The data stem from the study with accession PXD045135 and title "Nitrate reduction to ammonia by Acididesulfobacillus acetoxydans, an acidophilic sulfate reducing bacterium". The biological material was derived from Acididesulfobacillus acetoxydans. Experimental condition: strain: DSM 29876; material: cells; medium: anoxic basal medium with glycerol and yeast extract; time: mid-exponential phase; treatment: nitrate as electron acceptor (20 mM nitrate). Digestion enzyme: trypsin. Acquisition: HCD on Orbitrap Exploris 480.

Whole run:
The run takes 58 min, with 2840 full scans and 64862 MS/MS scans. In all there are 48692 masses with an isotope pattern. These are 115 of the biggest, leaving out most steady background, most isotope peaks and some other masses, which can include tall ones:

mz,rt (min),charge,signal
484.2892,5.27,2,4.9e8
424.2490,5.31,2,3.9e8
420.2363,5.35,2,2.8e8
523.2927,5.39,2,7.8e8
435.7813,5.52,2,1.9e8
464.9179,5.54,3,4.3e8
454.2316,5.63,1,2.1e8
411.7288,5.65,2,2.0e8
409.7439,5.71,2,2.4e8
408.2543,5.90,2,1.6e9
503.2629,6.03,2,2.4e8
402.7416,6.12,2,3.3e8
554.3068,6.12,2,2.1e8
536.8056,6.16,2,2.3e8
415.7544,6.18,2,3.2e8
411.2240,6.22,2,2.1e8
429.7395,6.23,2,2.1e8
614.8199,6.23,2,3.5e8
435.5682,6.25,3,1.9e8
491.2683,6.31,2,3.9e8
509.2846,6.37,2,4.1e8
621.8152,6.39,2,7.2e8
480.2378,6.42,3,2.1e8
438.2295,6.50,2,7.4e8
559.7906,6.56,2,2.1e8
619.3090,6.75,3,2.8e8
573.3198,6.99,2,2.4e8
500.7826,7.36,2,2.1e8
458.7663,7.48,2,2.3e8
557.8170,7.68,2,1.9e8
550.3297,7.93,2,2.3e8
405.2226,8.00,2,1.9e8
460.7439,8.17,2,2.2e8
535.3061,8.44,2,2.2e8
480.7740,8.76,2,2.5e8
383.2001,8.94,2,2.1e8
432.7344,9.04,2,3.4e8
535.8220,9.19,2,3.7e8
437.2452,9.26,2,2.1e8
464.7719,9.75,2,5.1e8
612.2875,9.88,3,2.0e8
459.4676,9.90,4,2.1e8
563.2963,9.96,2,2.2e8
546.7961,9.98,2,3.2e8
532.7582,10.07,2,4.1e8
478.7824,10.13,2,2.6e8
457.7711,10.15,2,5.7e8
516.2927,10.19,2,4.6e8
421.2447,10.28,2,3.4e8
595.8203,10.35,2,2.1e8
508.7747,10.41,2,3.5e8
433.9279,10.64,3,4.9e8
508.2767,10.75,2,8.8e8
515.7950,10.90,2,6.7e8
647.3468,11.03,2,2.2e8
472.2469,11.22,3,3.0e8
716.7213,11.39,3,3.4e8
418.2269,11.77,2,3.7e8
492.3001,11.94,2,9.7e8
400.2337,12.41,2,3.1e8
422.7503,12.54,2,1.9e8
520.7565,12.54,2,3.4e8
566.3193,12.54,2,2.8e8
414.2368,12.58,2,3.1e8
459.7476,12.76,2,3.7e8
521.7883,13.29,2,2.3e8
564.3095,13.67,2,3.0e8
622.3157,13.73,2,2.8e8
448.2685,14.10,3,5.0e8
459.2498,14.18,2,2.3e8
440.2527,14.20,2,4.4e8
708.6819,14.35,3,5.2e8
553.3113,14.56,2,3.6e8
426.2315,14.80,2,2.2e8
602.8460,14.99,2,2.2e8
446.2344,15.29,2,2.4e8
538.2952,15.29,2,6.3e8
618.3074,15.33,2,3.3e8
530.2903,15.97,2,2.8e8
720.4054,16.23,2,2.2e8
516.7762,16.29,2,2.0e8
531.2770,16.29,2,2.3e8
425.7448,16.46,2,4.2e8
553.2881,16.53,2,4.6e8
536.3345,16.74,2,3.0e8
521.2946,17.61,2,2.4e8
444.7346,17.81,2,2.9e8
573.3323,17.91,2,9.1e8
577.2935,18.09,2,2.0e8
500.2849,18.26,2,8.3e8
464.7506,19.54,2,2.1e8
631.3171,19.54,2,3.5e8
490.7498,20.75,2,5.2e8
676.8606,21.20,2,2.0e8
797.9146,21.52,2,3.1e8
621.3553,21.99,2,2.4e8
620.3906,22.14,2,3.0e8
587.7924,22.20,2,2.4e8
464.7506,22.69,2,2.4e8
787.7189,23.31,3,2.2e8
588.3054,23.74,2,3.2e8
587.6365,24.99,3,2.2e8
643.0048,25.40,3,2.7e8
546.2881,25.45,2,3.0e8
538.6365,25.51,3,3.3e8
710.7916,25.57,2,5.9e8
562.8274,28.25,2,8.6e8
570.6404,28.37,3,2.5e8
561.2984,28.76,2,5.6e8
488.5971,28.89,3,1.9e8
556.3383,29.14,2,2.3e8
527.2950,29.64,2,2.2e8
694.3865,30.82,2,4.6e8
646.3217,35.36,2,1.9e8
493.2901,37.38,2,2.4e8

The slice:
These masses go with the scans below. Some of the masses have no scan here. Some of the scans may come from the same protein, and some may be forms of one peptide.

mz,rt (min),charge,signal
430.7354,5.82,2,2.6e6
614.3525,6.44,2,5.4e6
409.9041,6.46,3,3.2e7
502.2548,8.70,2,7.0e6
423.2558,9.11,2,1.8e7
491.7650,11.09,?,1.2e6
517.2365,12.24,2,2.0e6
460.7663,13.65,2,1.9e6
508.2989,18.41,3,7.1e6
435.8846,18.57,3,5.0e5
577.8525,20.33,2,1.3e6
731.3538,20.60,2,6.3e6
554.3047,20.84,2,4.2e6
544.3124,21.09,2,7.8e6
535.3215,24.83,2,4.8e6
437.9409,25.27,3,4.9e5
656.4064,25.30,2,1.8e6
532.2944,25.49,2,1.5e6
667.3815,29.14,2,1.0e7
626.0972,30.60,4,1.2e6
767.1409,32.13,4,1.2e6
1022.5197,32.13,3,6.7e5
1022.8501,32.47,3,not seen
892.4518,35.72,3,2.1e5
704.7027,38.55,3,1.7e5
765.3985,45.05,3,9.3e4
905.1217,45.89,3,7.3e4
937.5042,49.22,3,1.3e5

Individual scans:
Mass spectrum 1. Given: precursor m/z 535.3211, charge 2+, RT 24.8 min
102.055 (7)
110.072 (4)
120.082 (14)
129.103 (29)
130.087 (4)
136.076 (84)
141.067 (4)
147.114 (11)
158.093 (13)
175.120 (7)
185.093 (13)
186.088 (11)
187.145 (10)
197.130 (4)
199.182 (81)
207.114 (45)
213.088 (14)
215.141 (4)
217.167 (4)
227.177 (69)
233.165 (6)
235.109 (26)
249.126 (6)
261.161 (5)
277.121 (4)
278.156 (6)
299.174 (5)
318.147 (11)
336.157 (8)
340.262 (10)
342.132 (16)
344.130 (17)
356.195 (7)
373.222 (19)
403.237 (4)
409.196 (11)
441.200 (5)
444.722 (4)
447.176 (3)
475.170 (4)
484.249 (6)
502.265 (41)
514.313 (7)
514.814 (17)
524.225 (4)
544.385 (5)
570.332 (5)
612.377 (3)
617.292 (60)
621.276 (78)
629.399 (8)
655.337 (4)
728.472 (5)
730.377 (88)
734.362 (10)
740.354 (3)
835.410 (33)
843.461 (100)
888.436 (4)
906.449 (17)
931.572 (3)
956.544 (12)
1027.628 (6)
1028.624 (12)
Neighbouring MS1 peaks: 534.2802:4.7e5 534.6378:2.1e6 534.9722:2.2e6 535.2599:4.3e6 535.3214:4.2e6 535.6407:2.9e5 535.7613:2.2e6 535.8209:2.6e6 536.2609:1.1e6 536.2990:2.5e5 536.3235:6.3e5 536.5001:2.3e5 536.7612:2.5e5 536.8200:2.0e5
Interpreted peaks: y(1) +R 175.120 | y(3) +PT 373.222 | y(4) +E 502.265 | y(5) +D 617.292 | y(6) +L 730.377 | y(7) +I 843.461 | y(8) +L 956.544 | b(2) +LL 227.177 | b(3) +I 340.262 | y(1)-NH3 158.093 | y(3)-NH3 356.195 | a(2) 199.182 | internal-DEP 342.132 | Imm-E 102.055
Likeliest peptide: LLILDEPTR
Probability: 99%
Protein: ABC transporter (DEACI_0418, A0A8S0WED2)
Probable co-eluting peptide: YATLPDMMK (2+, m/z 535.26): y(1) 147.114 | b(2) 235.109 | y(2) 278.156 | b(3) 336.157 | y(3) 409.196 | y(4) 524.225 | y(5) 621.276 | y(6) 734.362 | y(7) 835.410 | y(8) 906.449

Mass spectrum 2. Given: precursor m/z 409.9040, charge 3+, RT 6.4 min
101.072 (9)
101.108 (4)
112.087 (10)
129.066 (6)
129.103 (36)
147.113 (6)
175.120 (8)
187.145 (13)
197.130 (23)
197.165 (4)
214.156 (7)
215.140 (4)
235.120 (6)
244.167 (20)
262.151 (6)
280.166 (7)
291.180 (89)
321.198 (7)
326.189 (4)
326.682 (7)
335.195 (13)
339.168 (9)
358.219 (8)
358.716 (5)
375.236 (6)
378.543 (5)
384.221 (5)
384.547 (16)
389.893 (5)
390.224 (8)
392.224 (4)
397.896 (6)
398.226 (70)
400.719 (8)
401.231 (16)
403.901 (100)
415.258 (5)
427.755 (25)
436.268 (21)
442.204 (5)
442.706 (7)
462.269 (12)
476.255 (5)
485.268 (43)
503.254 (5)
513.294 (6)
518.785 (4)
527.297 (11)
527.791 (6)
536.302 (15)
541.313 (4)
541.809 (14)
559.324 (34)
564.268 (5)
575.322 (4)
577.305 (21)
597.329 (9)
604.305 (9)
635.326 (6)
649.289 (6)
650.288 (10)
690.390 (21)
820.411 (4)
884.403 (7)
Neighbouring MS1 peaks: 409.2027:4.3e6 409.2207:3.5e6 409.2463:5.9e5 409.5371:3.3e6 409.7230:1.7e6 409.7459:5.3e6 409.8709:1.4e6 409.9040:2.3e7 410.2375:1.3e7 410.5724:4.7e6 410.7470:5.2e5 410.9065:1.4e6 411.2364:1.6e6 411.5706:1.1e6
Interpreted peaks: y(1) +R 175.120 | y(2) +S 262.151 | y(3) +L 375.236 | y(4) +S 462.269 | y(5) +P 559.324 | y(5) 2+ 280.166 | y(6) 2+ +R 358.219 | y(7) 2+ +R 436.268 | y(7) 3+ 291.180 | b(5) 2+ 335.195 | b(9) 2+ 527.297 | y(5)-H2O 541.313 | y(7)-NH3 2+ 427.755 | y(8)-NH3 2+ 485.268 | y(9)-NH3 2+ 541.809 | b(3)-H2O 339.168 | b(5)-H2O 2+ 326.189 | b(5)-NH3 2+ 326.682 | b(9)-NH3 2+ 518.785 | a(1) 101.072 | a(2) 214.156 | parent-H2O 3+ 403.901 | Imm-R-NH3 112.087
Likeliest peptide: QIDRRPSLSR
Probability: 99%
Protein: C4-dicarboxylate transporter/malic acid transport protein (DEACI_1739, A0A8S0XCK9)
Probable co-eluting peptide: KLTTMPK (2+, m/z 409.75): y(1) 147.113 | y(2) 244.167 | y(4) 476.255 | b(5) 575.322 | y(5) 577.305 | y(6) 690.390

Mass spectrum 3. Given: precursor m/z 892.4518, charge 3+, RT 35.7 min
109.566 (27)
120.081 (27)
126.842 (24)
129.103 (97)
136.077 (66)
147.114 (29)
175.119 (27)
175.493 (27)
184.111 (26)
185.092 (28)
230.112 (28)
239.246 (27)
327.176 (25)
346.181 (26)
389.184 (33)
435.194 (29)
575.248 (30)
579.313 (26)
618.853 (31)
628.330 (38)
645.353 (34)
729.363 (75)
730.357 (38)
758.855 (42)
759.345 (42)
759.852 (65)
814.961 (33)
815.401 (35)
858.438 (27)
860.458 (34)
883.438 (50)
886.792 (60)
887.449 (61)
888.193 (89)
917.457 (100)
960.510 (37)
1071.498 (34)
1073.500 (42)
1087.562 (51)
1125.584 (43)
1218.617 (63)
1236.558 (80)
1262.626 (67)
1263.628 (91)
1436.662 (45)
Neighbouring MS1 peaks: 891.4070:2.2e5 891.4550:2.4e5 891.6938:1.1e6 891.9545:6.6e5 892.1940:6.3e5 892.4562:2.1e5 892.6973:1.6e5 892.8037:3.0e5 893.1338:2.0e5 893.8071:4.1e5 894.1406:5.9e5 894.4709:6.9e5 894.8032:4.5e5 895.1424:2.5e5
Interpreted peaks: no ion series assigned
Likeliest peptide: no confident match

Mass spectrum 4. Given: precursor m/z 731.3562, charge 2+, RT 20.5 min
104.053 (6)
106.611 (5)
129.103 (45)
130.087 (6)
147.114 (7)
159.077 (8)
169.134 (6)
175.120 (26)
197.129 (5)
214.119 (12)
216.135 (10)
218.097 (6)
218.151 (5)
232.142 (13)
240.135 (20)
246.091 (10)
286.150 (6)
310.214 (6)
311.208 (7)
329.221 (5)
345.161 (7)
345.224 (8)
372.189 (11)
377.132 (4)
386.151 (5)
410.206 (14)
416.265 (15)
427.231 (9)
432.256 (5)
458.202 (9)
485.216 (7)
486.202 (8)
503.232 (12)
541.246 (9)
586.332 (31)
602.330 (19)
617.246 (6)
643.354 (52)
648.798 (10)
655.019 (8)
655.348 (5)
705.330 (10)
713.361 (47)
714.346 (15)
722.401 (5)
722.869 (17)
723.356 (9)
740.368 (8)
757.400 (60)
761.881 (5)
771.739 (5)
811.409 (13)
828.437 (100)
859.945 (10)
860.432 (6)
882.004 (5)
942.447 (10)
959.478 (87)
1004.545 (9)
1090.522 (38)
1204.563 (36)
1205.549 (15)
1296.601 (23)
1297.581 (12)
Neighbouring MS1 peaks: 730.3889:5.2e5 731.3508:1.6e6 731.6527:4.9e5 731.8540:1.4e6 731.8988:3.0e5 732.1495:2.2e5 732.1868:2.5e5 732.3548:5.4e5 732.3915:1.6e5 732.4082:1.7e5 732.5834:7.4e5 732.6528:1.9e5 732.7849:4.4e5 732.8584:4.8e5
Interpreted peaks: y(1) +R 175.120 | y(2) +G 232.142 | y(3) +L 345.224 | y(4) +S 432.256 | y(6) +PG 586.332 | y(7) +G 643.354 | y(8) +N 757.400 | y(9) +A 828.437 | y(10) +M 959.478 | y(11) +M 1090.522 | y(12) +N 1204.563 | b(2) +GT 159.077 | b(4) +VN 372.189 | b(5) +M 503.232 | y(8)-NH3 740.368 | y(9)-NH3 811.409 | y(10)-NH3 942.447 | b(3)-H2O 240.135 | b(5)-H2O 485.216 | b(5)-NH3 486.202 | b(6)-NH3 617.246 | internal-VN 214.119 | internal-NM-CO 218.097 | internal-NM 246.091 | internal-VNM 345.161 | internal-NMM 377.132 | Imm-M 104.053
Likeliest peptide: GTVNMMANGPGSLGR
Probability: 99%
Protein: Antirepressor regulating drug resistance protein (DEACI_0897, A0A8S0Y225)

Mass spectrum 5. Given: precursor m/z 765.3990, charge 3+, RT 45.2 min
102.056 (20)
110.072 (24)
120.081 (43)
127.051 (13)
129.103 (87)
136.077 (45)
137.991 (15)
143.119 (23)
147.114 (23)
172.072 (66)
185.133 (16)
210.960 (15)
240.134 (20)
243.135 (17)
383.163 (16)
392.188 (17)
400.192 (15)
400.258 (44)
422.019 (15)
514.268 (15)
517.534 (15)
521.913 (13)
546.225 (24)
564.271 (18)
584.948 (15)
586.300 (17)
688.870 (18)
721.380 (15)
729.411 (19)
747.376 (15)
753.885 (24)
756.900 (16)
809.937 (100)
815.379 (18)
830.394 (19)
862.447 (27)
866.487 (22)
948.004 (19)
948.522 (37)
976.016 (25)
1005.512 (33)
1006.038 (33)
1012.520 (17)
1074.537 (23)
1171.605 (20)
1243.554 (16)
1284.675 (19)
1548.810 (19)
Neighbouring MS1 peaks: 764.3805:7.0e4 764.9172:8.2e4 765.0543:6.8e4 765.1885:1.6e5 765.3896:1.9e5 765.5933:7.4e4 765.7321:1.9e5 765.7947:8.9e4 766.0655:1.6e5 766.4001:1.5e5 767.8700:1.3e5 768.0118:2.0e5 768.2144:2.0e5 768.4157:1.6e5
Interpreted peaks: y(1) +K 147.114 | y(4) +PGV 400.258 | y(12) 2+ 688.870 | y(14) 2+ +LE 809.937 | y(15) 2+ +I 866.487 | y(16) 2+ +Y 948.004 | y(17) 2+ +D 1005.512 | b(2) +GN 172.072 | b(4) +ID 400.192 | b(19) 2+ 1074.537 | y(1)-H2O 129.103 | b(4)-NH3 383.163 | b(5)-NH3 546.225 | Imm-E 102.056 | Imm-F 120.081 | Imm-Y 136.077
Likeliest peptide: GNIDYILEMDNIVKEFPGVK
Probability: 90%
Protein: ABC transporter (DEACI_0418, A0A8S0WED2)

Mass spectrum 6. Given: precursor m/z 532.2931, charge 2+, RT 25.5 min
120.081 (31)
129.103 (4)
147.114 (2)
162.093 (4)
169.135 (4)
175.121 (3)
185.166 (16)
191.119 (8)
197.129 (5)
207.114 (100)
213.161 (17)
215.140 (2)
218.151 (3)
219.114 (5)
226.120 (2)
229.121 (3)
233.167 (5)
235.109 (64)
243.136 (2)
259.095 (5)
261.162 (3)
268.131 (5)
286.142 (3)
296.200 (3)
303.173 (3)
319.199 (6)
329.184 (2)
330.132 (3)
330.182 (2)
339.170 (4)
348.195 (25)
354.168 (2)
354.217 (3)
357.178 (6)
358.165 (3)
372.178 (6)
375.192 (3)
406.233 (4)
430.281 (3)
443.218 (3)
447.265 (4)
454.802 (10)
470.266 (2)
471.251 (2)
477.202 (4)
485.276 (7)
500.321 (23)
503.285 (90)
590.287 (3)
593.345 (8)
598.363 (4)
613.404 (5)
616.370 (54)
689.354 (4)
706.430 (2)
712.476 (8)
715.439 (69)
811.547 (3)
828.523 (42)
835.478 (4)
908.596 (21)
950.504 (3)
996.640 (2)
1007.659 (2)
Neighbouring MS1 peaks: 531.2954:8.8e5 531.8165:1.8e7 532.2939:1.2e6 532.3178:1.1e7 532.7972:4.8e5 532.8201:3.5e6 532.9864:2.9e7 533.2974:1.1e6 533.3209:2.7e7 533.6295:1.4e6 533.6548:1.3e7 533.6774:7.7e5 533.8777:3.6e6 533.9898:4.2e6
Interpreted peaks: y(1) +R 175.121 | y(4) +ALA 430.281 | y(5) +Y 593.345 | y(6) +I 706.430 | y(7) +E 835.478 | y(8) +D 950.504 | b(2) +LD 229.121 | b(3) +E 358.165 | b(4) +I 471.251
Likeliest peptide: LDEIYALAR
Probability: 90%
Protein: uroporphyrinogen-III C-methyltransferase (DEACI_2418, A0A8S0X5L2)
Probable co-eluting peptide: SFIVLPSTAK (2+, m/z 531.82): y(1) 147.114 | y(2) 218.151 | b(2) 235.109 | y(3) 319.199 | b(3) 348.195 | y(4) 406.233 | b(4) 447.265 | y(5) 503.285 | y(6) 616.370 | y(7) 715.439 | y(8) 828.523

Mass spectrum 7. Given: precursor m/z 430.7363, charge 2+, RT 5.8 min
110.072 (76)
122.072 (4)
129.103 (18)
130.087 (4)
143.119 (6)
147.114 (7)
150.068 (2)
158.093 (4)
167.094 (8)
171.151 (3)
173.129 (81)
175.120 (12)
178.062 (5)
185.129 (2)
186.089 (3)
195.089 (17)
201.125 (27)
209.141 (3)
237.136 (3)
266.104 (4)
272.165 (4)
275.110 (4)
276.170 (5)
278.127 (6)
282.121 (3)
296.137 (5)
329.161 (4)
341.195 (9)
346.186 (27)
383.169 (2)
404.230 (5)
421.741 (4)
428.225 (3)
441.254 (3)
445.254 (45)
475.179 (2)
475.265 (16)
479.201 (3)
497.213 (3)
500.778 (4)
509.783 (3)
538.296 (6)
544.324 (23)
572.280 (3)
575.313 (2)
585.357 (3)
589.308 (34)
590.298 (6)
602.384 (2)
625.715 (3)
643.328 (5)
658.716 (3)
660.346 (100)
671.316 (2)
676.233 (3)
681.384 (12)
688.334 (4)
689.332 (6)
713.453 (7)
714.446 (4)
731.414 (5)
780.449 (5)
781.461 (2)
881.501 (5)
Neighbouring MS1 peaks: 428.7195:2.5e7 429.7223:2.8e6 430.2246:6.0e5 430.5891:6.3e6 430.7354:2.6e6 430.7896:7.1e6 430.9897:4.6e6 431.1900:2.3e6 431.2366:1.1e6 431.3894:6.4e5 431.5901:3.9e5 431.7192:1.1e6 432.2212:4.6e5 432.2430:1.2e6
Interpreted peaks: y(1) +R 175.120 | y(2) +T 276.170 | y(3) +Q 404.230 | y(4) +A 475.265 | y(5) +N 589.308 | y(6) +A 660.346 | b(2) +SL 201.125 | b(3) +A 272.165 | y(1)-NH3 158.093 | y(5)-NH3 572.280 | a(2) 173.129 | internal-LA 185.129 | internal-AN 186.089
Likeliest peptide: SLANAQTR
Probability: 99%
Protein: HTH-type transcriptional regulator MalR (DEACI_0576, A0A8S0Y316)

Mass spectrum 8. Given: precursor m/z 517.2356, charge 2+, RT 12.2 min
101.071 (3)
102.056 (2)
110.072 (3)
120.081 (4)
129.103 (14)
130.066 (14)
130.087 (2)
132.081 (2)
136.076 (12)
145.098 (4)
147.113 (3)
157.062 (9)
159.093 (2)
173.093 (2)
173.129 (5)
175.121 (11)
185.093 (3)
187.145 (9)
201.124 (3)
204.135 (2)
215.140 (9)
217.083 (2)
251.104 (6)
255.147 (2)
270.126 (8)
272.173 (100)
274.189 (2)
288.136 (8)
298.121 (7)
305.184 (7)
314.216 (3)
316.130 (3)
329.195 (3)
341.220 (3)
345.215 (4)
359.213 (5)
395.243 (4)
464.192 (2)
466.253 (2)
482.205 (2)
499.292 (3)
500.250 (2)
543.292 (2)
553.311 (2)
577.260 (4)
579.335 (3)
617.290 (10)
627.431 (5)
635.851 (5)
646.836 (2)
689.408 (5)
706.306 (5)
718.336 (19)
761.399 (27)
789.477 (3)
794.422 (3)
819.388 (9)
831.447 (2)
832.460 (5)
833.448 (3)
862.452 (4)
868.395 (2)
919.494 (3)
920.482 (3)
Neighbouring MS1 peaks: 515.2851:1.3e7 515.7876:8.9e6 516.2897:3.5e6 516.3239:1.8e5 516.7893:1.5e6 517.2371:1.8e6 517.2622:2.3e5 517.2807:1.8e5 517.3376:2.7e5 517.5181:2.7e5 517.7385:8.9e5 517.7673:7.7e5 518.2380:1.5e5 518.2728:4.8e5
Interpreted peaks: y(1) +R 175.121 | y(2) +P 272.173 | y(5) +TED 617.290 | y(6) +T 718.336 | b(2) +EW 316.130 | y(2)-NH3 255.147 | b(2)-H2O 298.121 | a(1) 102.056 | a(2) 288.136 | Imm-W 159.093
Likeliest peptide: EWTTEDPR
Probability: 95%
Protein: Glucokinase (DEACI_0420, A0A8S0WLI4)

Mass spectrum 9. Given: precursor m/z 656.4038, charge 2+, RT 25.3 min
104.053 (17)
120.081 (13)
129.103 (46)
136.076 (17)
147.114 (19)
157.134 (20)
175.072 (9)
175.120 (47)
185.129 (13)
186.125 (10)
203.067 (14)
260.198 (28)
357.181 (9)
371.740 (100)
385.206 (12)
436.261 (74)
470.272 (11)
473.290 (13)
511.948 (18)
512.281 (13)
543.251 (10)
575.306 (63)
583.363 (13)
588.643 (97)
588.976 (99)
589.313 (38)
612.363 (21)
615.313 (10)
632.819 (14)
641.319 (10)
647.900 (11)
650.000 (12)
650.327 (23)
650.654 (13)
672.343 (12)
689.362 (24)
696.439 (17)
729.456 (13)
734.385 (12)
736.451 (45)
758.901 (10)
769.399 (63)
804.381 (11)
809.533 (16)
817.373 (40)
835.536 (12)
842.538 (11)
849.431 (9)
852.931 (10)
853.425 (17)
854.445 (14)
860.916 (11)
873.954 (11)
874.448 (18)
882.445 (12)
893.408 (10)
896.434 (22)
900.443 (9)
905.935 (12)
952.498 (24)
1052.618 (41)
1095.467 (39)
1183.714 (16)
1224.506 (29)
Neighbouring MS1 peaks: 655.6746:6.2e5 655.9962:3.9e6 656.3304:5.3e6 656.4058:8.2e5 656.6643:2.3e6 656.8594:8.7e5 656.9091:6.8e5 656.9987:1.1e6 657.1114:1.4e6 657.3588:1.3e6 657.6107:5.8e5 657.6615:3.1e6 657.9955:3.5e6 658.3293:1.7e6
Interpreted peaks: y(1) +K 147.114 | y(2) +I 260.198 | y(6) 729.456 | y(7) +I 842.538 | y(11) 1183.714 | b(2) +KG 186.125 | b(5) +NGL 470.272 | b(6) +I 583.363 | b(7) +L 696.439 | b(8) +I 809.533 | b(10) +QD 1052.618 | y(1)-H2O 129.103 | parent-NH3 2+ 647.900
Likeliest peptide: KGNGLILIQDIK
Probability: 90%
Protein: ABC transporter (DEACI_0418, A0A8S0WED2)
Probable co-eluting peptide: AFPEHSLAVIMPAQSNPR (3+, m/z 655.68): y(1) 175.120 | y(6) 672.343 | y(7) 769.399 | b(8) 853.425 | y(8) 900.443 | b(9) 952.498

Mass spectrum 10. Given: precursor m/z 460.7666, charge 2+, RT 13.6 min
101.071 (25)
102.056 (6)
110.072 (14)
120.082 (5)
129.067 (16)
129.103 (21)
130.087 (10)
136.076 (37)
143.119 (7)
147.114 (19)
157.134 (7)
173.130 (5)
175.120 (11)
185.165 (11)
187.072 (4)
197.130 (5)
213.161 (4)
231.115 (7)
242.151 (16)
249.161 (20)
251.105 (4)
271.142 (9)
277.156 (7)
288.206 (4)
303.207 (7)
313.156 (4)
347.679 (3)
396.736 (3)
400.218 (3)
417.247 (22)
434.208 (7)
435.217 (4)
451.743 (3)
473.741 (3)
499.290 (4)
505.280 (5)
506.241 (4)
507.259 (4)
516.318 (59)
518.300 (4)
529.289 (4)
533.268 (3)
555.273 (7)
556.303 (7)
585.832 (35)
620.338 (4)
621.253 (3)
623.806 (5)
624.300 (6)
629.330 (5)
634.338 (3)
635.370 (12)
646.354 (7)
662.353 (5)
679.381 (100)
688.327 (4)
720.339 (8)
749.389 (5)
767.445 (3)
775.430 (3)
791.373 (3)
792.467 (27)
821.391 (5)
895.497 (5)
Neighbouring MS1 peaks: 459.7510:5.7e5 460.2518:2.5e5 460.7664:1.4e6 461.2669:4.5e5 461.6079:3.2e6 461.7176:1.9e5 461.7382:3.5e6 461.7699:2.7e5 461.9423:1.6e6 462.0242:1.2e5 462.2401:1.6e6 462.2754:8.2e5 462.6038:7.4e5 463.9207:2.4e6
Interpreted peaks: y(1) +K 147.114 | y(3) +GV 303.207 | y(4) +N 417.247 | y(5) +V 516.318 | y(6) +Y 679.381 | y(7) +L 792.467 | y(7) 2+ 396.736 | b(2) +GA 129.067 | b(3) +L 242.151 | y(1)-H2O 129.103 | y(1)-NH3 130.087 | y(4)-NH3 400.218 | y(5)-NH3 499.290 | y(6)-NH3 662.353 | a(2) 101.071 | internal-LY-CO 249.161 | internal-VNG 271.142 | internal-LY 277.156 | internal-YVNG 434.208 | Imm-Y 136.076
Likeliest peptide: GALYVNGVK
Probability: 99%
Protein: ABC transporter (DEACI_0418, A0A8S0WED2)

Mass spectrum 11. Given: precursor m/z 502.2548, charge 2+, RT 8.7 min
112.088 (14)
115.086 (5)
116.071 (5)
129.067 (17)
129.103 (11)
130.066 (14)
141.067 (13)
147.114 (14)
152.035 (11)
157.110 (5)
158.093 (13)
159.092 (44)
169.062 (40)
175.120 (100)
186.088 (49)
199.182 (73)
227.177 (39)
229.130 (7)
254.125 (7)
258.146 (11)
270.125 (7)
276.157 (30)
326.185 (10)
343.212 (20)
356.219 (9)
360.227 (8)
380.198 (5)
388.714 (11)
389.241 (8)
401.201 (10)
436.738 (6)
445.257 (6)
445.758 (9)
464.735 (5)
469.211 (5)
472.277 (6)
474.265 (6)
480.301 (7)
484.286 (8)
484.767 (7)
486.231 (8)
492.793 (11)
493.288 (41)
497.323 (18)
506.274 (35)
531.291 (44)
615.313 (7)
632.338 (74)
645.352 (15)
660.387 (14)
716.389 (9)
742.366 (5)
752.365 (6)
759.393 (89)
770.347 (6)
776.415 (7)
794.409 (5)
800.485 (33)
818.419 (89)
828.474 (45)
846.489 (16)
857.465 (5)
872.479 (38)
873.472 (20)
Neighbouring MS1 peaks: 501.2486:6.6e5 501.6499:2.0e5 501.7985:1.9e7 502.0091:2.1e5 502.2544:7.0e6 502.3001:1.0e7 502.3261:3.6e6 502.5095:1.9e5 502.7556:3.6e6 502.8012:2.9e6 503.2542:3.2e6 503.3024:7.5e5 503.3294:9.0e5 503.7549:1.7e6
Interpreted peaks: y(1) +K 147.114 | y(3) +NV 360.227 | y(4) +N 474.265 | y(5) +G 531.291 | y(6) +T 632.338 | y(7) +W 818.419 | b(2) +GQ 186.088 | y(1)-H2O 129.103 | y(6)-NH3 615.313 | y(7)-NH3 2+ 401.201 | y(8)-H2O 2+ 464.735 | b(2)-NH3 169.062 | a(2) 158.093 | Imm-W 159.092
Likeliest peptide: GQWTGNNVK
Probability: 99%
Protein: Antirepressor regulating drug resistance protein (DEACI_0897, A0A8S0Y225)
Probable co-eluting peptide: LLNRYPAR (2+, m/z 501.80): y(1) 175.120 | b(2) 227.177 | y(3) 343.212 | b(4) 497.323 | y(4) 506.274 | b(5) 660.387 | y(6) 776.415 | b(7) 828.474

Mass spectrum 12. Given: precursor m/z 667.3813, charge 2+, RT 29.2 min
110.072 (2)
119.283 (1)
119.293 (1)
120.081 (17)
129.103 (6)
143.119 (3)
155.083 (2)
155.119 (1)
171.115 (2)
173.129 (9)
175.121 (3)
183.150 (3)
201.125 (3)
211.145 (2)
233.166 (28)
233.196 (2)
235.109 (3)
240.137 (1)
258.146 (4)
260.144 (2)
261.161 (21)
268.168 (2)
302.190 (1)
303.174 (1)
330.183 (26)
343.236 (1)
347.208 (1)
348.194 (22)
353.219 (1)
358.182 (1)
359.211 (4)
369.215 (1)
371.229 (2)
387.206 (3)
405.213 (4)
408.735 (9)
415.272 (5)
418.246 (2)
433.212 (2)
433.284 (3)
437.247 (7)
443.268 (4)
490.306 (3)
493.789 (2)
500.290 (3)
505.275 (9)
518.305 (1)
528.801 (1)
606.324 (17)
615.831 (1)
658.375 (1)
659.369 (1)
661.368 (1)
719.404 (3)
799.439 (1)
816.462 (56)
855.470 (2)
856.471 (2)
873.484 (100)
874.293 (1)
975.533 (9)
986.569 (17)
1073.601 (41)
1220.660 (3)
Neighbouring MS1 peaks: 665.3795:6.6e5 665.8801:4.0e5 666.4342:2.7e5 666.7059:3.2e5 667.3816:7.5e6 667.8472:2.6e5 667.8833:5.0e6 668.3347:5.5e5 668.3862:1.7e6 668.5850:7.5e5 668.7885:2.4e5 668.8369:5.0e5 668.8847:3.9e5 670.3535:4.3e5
Interpreted peaks: y(1) +R 175.121 | y(3) +TA 347.208 | y(4) +A 418.246 | y(5) +S 505.275 | y(6) +T 606.324 | y(7) +I 719.404 | y(8) +P 816.462 | y(8) 2+ 408.735 | y(9) +G 873.484 | y(9) 2+ 437.247 | y(10) +I 986.569 | y(10) 2+ 493.789 | y(11) +S 1073.601 | y(12) +F 1220.660 | b(2) +LF 261.161 | b(3) +S 348.194 | b(5) +IG 518.305 | y(8)-NH3 799.439 | y(9)-H2O 855.470 | b(3)-H2O 330.183 | b(4)-H2O 443.268 | b(5)-H2O 500.290 | a(2) 233.166 | a(5) 490.306 | parent-H2O 2+ 658.375 | internal-IG-CO 143.119 | internal-GP 155.083 | internal-IG 171.115 | internal-SI-CO 173.129 | internal-PI-CO 183.150 | internal-SI 201.125 | internal-PI 211.145 | internal-FS 235.109 | internal-SIG-H2O 240.137 | internal-SIG 258.146 | internal-IGP 268.168 | internal-GPIT 369.215 | internal-FSIG 405.213 | Imm-F 120.081
Likeliest peptide: LFSIGPITSATAR
Probability: 99%
Protein: uroporphyrinogen-III C-methyltransferase (DEACI_2418, A0A8S0X5L2)

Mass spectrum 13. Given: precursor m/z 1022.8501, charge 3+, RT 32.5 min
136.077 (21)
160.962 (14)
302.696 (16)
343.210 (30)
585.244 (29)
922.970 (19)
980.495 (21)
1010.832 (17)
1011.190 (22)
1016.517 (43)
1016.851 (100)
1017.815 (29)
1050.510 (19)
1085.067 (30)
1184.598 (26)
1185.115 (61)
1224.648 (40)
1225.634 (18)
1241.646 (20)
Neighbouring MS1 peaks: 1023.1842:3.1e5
Interpreted peaks: y(3) +PAR 343.210 | y(11) 1224.648 | y(17) 2+ 922.970 | y(18) 2+ +N[Deamidated] 980.495 | y(23) 2+ 1185.115 | y(24) 2+ +I 1241.646 | b(5) 585.244 | parent-H2O 3+ 1016.851 | Imm-Y 136.077
Likeliest peptide: QGDFHIGAAPIN[Deamidated]PSELGHNSSYVFALPAR
Probability: 25%
Could also be: QGDFHIGAAPINPSELGHNSSYVFALPAR isolated at M+1 15%; other 60%
Protein: Antirepressor regulating drug resistance protein (DEACI_0897, A0A8S0Y225), if the peptide is right

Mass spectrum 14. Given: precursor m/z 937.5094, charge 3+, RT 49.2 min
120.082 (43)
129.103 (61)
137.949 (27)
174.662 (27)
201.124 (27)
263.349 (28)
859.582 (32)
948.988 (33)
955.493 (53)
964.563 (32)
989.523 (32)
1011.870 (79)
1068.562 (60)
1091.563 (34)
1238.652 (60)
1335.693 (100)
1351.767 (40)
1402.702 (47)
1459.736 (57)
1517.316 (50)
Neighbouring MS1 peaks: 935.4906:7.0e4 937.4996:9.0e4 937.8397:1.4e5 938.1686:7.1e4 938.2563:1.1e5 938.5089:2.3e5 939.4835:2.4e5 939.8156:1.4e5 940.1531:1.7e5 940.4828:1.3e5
Interpreted peaks: y(9) 989.523 | y(13) 1402.702 | y(14) +G 1459.736 | b(9) 955.493 | b(10) +L 1068.562 | b(12) +VA 1238.652 | b(13) +I 1351.767 | a(2) 201.124
Likeliest peptide: DIRDLAGVDLVAIGPSTQAALEEMGLR
Probability: 60%
Could also be: other 40%
Protein: uroporphyrinogen-III C-methyltransferase (DEACI_2418, A0A8S0X5L2), if the peptide is right

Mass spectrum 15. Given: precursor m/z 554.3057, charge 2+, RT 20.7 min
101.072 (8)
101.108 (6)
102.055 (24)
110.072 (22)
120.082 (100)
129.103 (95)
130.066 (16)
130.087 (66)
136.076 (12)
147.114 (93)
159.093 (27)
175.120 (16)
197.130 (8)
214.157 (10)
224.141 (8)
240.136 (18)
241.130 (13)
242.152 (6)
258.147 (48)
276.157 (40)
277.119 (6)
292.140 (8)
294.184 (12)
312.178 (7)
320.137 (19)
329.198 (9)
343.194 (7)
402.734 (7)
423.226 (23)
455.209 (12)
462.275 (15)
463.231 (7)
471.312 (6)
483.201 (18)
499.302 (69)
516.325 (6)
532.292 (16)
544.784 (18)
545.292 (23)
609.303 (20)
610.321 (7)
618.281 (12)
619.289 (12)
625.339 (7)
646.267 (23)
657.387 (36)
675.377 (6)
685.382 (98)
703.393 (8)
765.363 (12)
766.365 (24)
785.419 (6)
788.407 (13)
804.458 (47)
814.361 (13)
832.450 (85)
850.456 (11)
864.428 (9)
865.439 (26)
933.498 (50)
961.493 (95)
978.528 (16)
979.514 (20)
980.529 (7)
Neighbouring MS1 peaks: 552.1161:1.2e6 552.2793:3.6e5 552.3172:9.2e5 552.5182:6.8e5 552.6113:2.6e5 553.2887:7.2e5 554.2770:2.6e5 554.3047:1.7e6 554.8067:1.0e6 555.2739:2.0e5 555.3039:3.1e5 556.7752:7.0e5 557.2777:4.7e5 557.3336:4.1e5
Interpreted peaks: y(1) +K 147.114 | y(2) +E 276.157 | y(3) +F 423.226 | y(4) +W 609.303 | y(6) +LQ 850.456 | b(4) 499.302 | b(5) +W 685.382 | b(5) 2+ 343.194 | b(6) +F 832.450 | b(7) +E 961.493 | y(1)-H2O 129.103 | y(1)-NH3 130.087 | y(2)-H2O 258.147 | b(2)-NH3 241.130 | a(5) 657.387 | a(6) 804.458 | a(7) 933.498 | internal-LQ-CO 214.157 | internal-LQ 242.152 | internal-FE 277.119 | Imm-Q 101.072 | Imm-K 101.108 | Imm-E 102.055 | Imm-F 120.082 | Imm-W 159.093
Likeliest peptide: TRLQWFEK
Probability: 99%
Protein: uroporphyrinogen-III C-methyltransferase (DEACI_2418, A0A8S0X5L2)

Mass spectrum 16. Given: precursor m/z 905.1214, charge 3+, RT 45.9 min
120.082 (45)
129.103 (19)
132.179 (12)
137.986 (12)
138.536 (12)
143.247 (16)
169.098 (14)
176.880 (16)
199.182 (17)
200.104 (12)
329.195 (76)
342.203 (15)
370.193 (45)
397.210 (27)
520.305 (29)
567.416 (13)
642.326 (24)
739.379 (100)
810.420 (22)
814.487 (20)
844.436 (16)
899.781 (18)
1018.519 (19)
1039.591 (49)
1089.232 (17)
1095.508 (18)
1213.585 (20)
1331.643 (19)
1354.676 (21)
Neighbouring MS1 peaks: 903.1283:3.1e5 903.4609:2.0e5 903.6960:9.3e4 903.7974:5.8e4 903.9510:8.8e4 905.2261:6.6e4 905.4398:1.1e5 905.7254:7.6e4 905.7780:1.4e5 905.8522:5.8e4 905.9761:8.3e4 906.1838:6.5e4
Interpreted peaks: y(3) +PGR 329.195 | y(6) +PTD 642.326 | y(7) +P 739.379 | y(7) 2+ 370.193 | y(8) +A 810.420 | b(3) +VIE 342.203 | b(11) 1213.585 | internal-PA 169.098 | internal-PAID 397.210 | Imm-F 120.082
Likeliest peptide: VIEELGGEAWEFPAIDFAPPTDPGR
Probability: 90%
Protein: uroporphyrinogen-III C-methyltransferase (DEACI_2418, A0A8S0X5L2)

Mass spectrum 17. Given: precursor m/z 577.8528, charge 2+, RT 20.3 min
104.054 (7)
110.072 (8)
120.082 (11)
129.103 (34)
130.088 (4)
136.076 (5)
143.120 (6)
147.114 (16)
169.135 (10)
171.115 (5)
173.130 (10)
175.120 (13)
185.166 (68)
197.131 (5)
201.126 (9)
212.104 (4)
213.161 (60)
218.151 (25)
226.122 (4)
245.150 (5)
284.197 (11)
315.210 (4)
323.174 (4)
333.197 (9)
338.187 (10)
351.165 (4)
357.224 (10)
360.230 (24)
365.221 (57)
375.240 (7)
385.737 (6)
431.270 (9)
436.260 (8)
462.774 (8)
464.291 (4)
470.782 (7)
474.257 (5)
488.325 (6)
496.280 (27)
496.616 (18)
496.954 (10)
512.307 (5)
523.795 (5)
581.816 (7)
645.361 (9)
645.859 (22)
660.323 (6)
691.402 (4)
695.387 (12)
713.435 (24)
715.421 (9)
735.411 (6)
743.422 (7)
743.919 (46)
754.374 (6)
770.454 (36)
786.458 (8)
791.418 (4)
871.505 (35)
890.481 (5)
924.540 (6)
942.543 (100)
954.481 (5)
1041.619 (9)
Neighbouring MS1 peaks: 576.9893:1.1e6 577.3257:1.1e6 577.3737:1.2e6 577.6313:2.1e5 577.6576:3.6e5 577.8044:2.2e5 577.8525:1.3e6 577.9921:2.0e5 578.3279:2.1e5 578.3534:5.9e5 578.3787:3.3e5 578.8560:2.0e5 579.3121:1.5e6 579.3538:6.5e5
Interpreted peaks: y(1) +R 175.120 | y(3) +SL 375.240 | y(4) +I 488.325 | y(6) +PQ 713.435 | y(6) 2+ 357.224 | y(7) +G 770.454 | y(7) 2+ 385.737 | y(8) +T 871.505 | y(8) 2+ 436.260 | y(9) +A 942.543 | y(10) +V 1041.619 | b(2) +IV 213.161 | b(3) +A 284.197 | y(9)-H2O 924.540 | y(9)-H2O 2+ 462.774 | y(10)-H2O 2+ 512.307 | a(2) 185.166 | internal-VA-CO 143.120 | internal-VA 171.115 | internal-IS-CO 173.130 | internal-IS 201.126 | internal-PQ 226.122
Likeliest peptide: IVATGPQISLR
Probability: 99%
Protein: Antirepressor regulating drug resistance protein (DEACI_0897, A0A8S0Y225)

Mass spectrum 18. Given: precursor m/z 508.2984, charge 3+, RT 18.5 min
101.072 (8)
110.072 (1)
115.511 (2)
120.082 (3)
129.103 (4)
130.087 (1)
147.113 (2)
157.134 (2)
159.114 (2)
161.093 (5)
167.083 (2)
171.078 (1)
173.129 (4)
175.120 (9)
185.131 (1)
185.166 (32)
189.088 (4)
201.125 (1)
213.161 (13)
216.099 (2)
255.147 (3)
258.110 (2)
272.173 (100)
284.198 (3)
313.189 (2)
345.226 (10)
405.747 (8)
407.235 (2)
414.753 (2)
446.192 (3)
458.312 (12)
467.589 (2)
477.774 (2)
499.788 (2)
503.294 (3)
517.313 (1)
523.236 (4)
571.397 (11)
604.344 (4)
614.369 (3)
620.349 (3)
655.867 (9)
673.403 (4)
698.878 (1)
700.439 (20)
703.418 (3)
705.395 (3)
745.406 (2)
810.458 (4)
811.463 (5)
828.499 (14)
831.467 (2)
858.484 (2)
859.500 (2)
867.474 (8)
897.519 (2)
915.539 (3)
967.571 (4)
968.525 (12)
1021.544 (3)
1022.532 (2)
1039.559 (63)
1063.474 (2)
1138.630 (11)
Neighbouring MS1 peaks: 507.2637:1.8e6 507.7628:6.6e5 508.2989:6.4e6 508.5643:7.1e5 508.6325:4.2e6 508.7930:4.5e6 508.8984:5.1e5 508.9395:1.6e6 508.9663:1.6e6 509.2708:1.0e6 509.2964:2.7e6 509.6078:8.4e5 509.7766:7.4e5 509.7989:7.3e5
Against scan 17, the neutral mass is about 368.18 Da heavier. The peaks in common include that scan's b(2), b(3) and y(1). Moved by the same mass, divided by the ion's charge: that scan's y(7) to 1138.630 (y(10) here), y(8) 2+ to 620.349 (y(11) 2+ here).
Interpreted peaks: y(1) +R 175.120 | y(2) +P 272.173 | y(10) 1138.630 | y(11) 2+ +T 620.349 | y(12) 2+ +A 655.867 | y(13) 2+ +V 705.395 | b(2) +IV 213.161 | b(3) +A 284.198 | y(2)-NH3 255.147 | a(2) 185.166 | Imm-Q 101.072
Likeliest peptide: IVATGPQISLRDPR
Probability: 90%
Protein: Antirepressor regulating drug resistance protein (DEACI_0897, A0A8S0Y225)
Probable co-eluting peptide: GASVSAGHLMPTQLR (3+, m/z 508.94): b(3) 216.099 | y(4) 517.313 | y(5) 614.369 | y(6) 745.406

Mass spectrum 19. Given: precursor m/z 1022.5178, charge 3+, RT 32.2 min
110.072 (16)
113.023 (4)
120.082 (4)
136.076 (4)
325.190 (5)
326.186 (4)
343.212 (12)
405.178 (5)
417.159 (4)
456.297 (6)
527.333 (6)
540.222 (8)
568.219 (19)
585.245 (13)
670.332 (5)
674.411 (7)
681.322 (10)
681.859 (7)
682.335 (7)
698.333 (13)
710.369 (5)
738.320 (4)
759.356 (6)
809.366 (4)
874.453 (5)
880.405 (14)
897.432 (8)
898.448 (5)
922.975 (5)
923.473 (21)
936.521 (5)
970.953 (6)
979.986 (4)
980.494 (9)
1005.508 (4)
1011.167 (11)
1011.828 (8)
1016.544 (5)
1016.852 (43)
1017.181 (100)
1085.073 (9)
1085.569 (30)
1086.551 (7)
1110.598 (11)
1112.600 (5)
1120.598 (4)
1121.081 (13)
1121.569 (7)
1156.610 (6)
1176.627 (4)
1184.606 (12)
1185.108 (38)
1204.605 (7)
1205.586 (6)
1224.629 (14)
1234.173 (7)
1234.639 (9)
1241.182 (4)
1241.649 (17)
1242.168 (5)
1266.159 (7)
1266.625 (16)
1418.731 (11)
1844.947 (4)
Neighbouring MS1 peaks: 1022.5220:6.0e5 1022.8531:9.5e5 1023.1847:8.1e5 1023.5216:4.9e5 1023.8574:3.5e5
Interpreted peaks: y(3) +PAR 343.212 | y(4) +L 456.297 | y(5) +A 527.333 | y(6) +F 674.411 | y(8) +YV 936.521 | y(10) +SS 1110.598 | y(11) +N 1224.629 | y(13) +GH 1418.731 | y(16) 2+ +SEL 874.453 | y(17) +P 1844.947 | y(17) 2+ 922.975 | y(18) 2+ +N 979.986 | y(20) 2+ +PI 1085.073 | y(21) 2+ +A 1120.598 | y(23) 2+ +GA 1184.606 | y(24) 2+ +I 1241.182 | b(5) 585.245 | b(6) +I 698.333 | b(9) +GAA 897.432 | y(3)-NH3 326.186 | b(5)-NH3 568.219 | b(7)-NH3 738.320 | b(8)-NH3 809.366 | b(8)-NH3 2+ 405.178 | b(9)-NH3 880.405 | b(12)-NH3 1204.605 | b(15)-NH3 2+ 759.356 | parent-NH3 3+ 1016.852 | internal-PIN 325.190 | Imm-H 110.072 | Imm-F 120.082 | Imm-Y 136.076 | y(18) 2+ isotope 980.494 | parent-NH3 3+ isotope 1017.181
Likeliest peptide: QGDFHIGAAPINPSELGHNSSYVFALPAR
Probability: 99%
Protein: Antirepressor regulating drug resistance protein (DEACI_0897, A0A8S0Y225)

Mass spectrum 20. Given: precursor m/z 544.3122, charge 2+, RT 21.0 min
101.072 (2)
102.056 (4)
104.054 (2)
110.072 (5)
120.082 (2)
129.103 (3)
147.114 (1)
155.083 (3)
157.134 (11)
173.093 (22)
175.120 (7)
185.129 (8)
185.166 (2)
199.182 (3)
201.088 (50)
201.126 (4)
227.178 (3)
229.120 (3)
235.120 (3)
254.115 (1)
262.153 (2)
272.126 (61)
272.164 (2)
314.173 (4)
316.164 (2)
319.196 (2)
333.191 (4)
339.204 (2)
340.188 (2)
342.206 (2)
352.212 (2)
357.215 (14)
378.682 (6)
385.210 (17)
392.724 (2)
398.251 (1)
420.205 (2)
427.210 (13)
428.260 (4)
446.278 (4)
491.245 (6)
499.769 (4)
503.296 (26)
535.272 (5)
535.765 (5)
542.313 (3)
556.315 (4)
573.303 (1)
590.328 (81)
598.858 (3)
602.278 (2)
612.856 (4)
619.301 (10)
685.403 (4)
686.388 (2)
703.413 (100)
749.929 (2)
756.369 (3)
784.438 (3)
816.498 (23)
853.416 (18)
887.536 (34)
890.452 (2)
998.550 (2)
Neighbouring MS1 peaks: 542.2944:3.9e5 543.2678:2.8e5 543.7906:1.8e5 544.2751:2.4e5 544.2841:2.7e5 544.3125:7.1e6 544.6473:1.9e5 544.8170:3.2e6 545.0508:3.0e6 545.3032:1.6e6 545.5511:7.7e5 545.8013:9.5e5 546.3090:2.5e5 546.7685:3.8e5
Interpreted peaks: y(1) +R 175.120 | y(2) +S 262.153 | y(3) +A 333.191 | y(4) +L 446.278 | y(5) +G 503.296 | y(6) +S 590.328 | y(7) +I 703.413 | y(7) 2+ 352.212 | y(8) +I 816.498 | y(9) +A 887.536 | b(2) +AE 201.088 | b(3) +A 272.126 | b(4) +I 385.210 | y(3)-NH3 316.164 | y(4)-H2O 428.260 | y(6)-NH3 573.303 | y(7)-H2O 685.403 | y(7)-NH3 686.388 | b(3)-H2O 254.115 | a(2) 173.093 | a(4) 357.215 | internal-AI-CO 157.134 | internal-AI 185.129 | internal-II-CO 199.182 | internal-IS 201.126 | internal-II 227.178 | internal-LAS 272.164 | internal-EAI 314.173 | Imm-E 102.056
Likeliest peptide: AEAIISGLASR
Probability: 99%
Protein: uroporphyrinogen-III C-methyltransferase (DEACI_2418, A0A8S0X5L2)
Probable co-eluting peptide: AGLRKEEVDLLVPHQANMR (4+, m/z 544.80): b(4) 398.251 | y(3) 420.205 | y(4) 491.245 | y(5) 619.301 | b(7) 784.438 | y(7) 853.416

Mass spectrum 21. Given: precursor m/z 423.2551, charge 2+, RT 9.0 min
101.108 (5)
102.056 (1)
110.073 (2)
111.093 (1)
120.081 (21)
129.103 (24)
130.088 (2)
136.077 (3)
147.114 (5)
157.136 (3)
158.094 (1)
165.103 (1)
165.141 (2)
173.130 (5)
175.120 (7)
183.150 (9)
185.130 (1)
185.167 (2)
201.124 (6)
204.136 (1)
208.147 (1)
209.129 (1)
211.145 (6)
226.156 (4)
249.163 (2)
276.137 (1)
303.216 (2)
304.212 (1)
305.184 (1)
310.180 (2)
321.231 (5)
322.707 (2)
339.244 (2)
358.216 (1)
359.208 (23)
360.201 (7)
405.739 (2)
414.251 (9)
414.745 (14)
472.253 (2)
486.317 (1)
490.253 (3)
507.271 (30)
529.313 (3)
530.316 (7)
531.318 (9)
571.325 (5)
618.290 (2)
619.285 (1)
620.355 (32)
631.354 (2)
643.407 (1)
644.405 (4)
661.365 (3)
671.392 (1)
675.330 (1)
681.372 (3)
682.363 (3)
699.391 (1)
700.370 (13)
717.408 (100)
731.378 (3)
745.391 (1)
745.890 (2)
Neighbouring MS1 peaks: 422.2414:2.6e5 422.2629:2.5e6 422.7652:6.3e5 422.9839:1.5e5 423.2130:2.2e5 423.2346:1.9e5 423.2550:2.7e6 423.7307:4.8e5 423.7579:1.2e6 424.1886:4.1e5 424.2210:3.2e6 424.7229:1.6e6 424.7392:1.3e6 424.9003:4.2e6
Interpreted peaks: y(1) +R 175.120 | y(3) +GQ 360.201 | y(4) +F 507.271 | y(5) +L 620.355 | y(6) +P 717.408 | y(6) 2+ 359.208 | b(2) +KP 226.156 | b(3) +L 339.244 | b(6) +FGQ 671.392 | y(1)-NH3 158.094 | b(2)-H2O 208.147 | b(2)-NH3 209.129 | b(3)-H2O 321.231 | a(1) 101.108 | parent-H2O 2+ 414.251 | parent-NH3 2+ 414.745 | internal-PL-CO 183.150 | internal-PL 211.145 | internal-PLF 358.216 | Imm-F 120.081
Likeliest peptide: KPLFGQR
Probability: 99%
Protein: uroporphyrinogen-III C-methyltransferase (DEACI_2418, A0A8S0X5L2)

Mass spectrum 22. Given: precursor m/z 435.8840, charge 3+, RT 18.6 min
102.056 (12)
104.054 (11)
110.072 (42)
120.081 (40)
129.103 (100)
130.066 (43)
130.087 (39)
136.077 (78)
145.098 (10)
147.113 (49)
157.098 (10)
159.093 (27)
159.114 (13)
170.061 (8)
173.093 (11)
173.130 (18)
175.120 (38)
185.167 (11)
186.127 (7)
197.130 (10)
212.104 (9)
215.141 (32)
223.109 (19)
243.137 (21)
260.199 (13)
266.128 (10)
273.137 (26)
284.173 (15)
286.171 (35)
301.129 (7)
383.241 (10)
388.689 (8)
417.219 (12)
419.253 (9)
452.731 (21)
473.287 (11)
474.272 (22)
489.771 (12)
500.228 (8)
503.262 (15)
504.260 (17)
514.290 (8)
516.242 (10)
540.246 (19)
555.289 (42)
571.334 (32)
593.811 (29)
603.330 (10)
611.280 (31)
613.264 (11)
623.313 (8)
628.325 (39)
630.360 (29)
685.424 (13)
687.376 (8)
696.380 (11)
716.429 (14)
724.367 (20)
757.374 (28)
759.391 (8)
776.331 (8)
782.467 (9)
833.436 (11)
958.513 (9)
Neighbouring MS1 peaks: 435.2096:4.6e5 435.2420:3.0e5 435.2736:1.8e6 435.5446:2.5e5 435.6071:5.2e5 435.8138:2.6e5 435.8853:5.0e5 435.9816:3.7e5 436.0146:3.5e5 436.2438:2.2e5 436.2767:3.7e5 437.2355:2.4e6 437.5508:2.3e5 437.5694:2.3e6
Interpreted peaks: y(1) +R 175.120 | y(4) +NKG 474.272 | y(5) +P 571.334 | y(5) 2+ 286.171 | y(7) +FD 833.436 | y(7) 2+ 417.219 | y(8) 2+ +A 452.731 | y(9) 2+ +T 503.262 | b(2) +NW 301.129 | a(2) 273.137 | Imm-F 120.081 | Imm-W 159.093
Likeliest peptide: NWTAFDPNKGR
Probability: 99%
Protein: ABC transporter (DEACI_0418, A0A8S0WED2)

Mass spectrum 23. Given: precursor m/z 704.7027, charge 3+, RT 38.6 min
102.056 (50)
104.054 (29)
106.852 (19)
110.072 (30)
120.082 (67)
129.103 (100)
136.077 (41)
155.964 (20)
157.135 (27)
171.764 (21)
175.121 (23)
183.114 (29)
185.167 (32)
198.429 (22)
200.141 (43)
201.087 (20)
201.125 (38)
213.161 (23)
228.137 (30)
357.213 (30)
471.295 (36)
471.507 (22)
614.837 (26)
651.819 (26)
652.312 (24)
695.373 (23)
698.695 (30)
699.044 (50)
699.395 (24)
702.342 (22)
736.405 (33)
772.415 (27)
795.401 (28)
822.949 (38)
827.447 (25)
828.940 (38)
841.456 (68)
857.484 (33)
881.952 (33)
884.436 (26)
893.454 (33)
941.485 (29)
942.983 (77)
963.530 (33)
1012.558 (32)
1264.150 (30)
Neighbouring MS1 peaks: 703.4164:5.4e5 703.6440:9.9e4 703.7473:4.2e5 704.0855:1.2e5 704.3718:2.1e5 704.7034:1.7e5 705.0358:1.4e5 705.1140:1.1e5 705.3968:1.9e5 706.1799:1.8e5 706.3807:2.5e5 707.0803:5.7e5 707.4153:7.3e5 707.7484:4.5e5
Interpreted peaks: y(1) +R 175.121 | y(6) 736.405 | y(8) +NI 963.530 | y(11) 2+ +GAH 614.837 | y(15) 2+ 828.940 | y(16) 2+ +E 893.454 | y(17) 2+ +V 942.983 | b(2) +QV 228.137 | b(8) 884.436 | b(9) +G 941.485 | a(2) 200.141 | parent-H2O 3+ 698.695 | Imm-E 102.056 | Imm-H 110.072 | Imm-F 120.082
Likeliest peptide: QVVEALEDGAHNIFTLAER
Probability: 90%
Protein: Hydantoinase/oxoprolinase N-terminal region (DEACI_1269, A0A8S0XB04)

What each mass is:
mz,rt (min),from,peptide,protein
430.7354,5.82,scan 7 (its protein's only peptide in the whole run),SLANAQTR,HTH-type transcriptional regulator MalR (A0A8S0Y316) (rests on one peptide)
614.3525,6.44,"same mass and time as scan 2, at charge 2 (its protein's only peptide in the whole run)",QIDRRPSLSR,C4-dicarboxylate transporter/malic acid transport protein (A0A8S0XCK9) (rests on one peptide)
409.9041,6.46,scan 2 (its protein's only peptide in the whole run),QIDRRPSLSR,C4-dicarboxylate transporter/malic acid transport protein (A0A8S0XCK9) (rests on one peptide)
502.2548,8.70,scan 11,GQWTGNNVK,Antirepressor regulating drug resistance protein (A0A8S0Y225)
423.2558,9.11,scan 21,KPLFGQR,uroporphyrinogen-III C-methyltransferase (A0A8S0X5L2)
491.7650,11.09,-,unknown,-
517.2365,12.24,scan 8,EWTTEDPR,Glucokinase (A0A8S0WLI4)
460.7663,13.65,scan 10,GALYVNGVK,ABC transporter (A0A8S0WED2)
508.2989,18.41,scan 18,IVATGPQISLRDPR,Antirepressor regulating drug resistance protein (A0A8S0Y225)
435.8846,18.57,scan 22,NWTAFDPNKGR,ABC transporter (A0A8S0WED2)
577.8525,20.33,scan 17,IVATGPQISLR,Antirepressor regulating drug resistance protein (A0A8S0Y225)
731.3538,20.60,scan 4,GTVNMMANGPGSLGR,Antirepressor regulating drug resistance protein (A0A8S0Y225)
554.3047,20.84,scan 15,TRLQWFEK,uroporphyrinogen-III C-methyltransferase (A0A8S0X5L2)
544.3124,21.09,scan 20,AEAIISGLASR,uroporphyrinogen-III C-methyltransferase (A0A8S0X5L2)
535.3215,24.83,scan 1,LLILDEPTR,ABC transporter (A0A8S0WED2)
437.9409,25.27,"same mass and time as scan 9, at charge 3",KGNGLILIQDIK,ABC transporter (A0A8S0WED2)
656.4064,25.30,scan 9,KGNGLILIQDIK,ABC transporter (A0A8S0WED2)
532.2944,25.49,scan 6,LDEIYALAR,uroporphyrinogen-III C-methyltransferase (A0A8S0X5L2)
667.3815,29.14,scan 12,LFSIGPITSATAR,uroporphyrinogen-III C-methyltransferase (A0A8S0X5L2)
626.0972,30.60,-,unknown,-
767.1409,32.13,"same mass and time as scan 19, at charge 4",QGDFHIGAAPINPSELGHNSSYVFALPAR,Antirepressor regulating drug resistance protein (A0A8S0Y225)
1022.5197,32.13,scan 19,QGDFHIGAAPINPSELGHNSSYVFALPAR,Antirepressor regulating drug resistance protein (A0A8S0Y225)
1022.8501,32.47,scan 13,QGDFHIGAAPIN[Deamidated]PSELGHNSSYVFALPAR (only a guess),"Antirepressor regulating drug resistance protein (A0A8S0Y225), if the peptide is right"
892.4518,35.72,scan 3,unknown,-
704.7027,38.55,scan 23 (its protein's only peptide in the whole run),QVVEALEDGAHNIFTLAER,Hydantoinase/oxoprolinase N-terminal region (A0A8S0XB04) (rests on one peptide)
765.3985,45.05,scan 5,GNIDYILEMDNIVKEFPGVK,ABC transporter (A0A8S0WED2)
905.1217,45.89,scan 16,VIEELGGEAWEFPAIDFAPPTDPGR,uroporphyrinogen-III C-methyltransferase (A0A8S0X5L2)
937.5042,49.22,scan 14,DIRDLAGVDLVAIGPSTQAALEEMGLR (uncertain),"uroporphyrinogen-III C-methyltransferase (A0A8S0X5L2), if the peptide is right"

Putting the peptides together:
- Scans 1, 5, 9, 10 and 22: 5 peptides of ABC transporter (DEACI_0418, A0A8S0WED2). These scans cover residues 2-21, 269-279, 323-331, 353-364 and 431-439 of its 508 residues.
- Scans 4, 11, 17, 18 and 19: 5 peptides of Antirepressor regulating drug resistance protein (DEACI_0897, A0A8S0Y225). These scans cover residues 416-424, 428-441, 466-494 and 674-688 of its 690 residues. Scan 13 may belong here too.
- Scans 6, 12, 15, 16, 20 and 21: 6 peptides of uroporphyrinogen-III C-methyltransferase (DEACI_2418, A0A8S0X5L2). These scans cover residues 214-222, 242-256, 272-296, 367-377 and 464-476 of its 504 residues. Scan 14 may belong here too.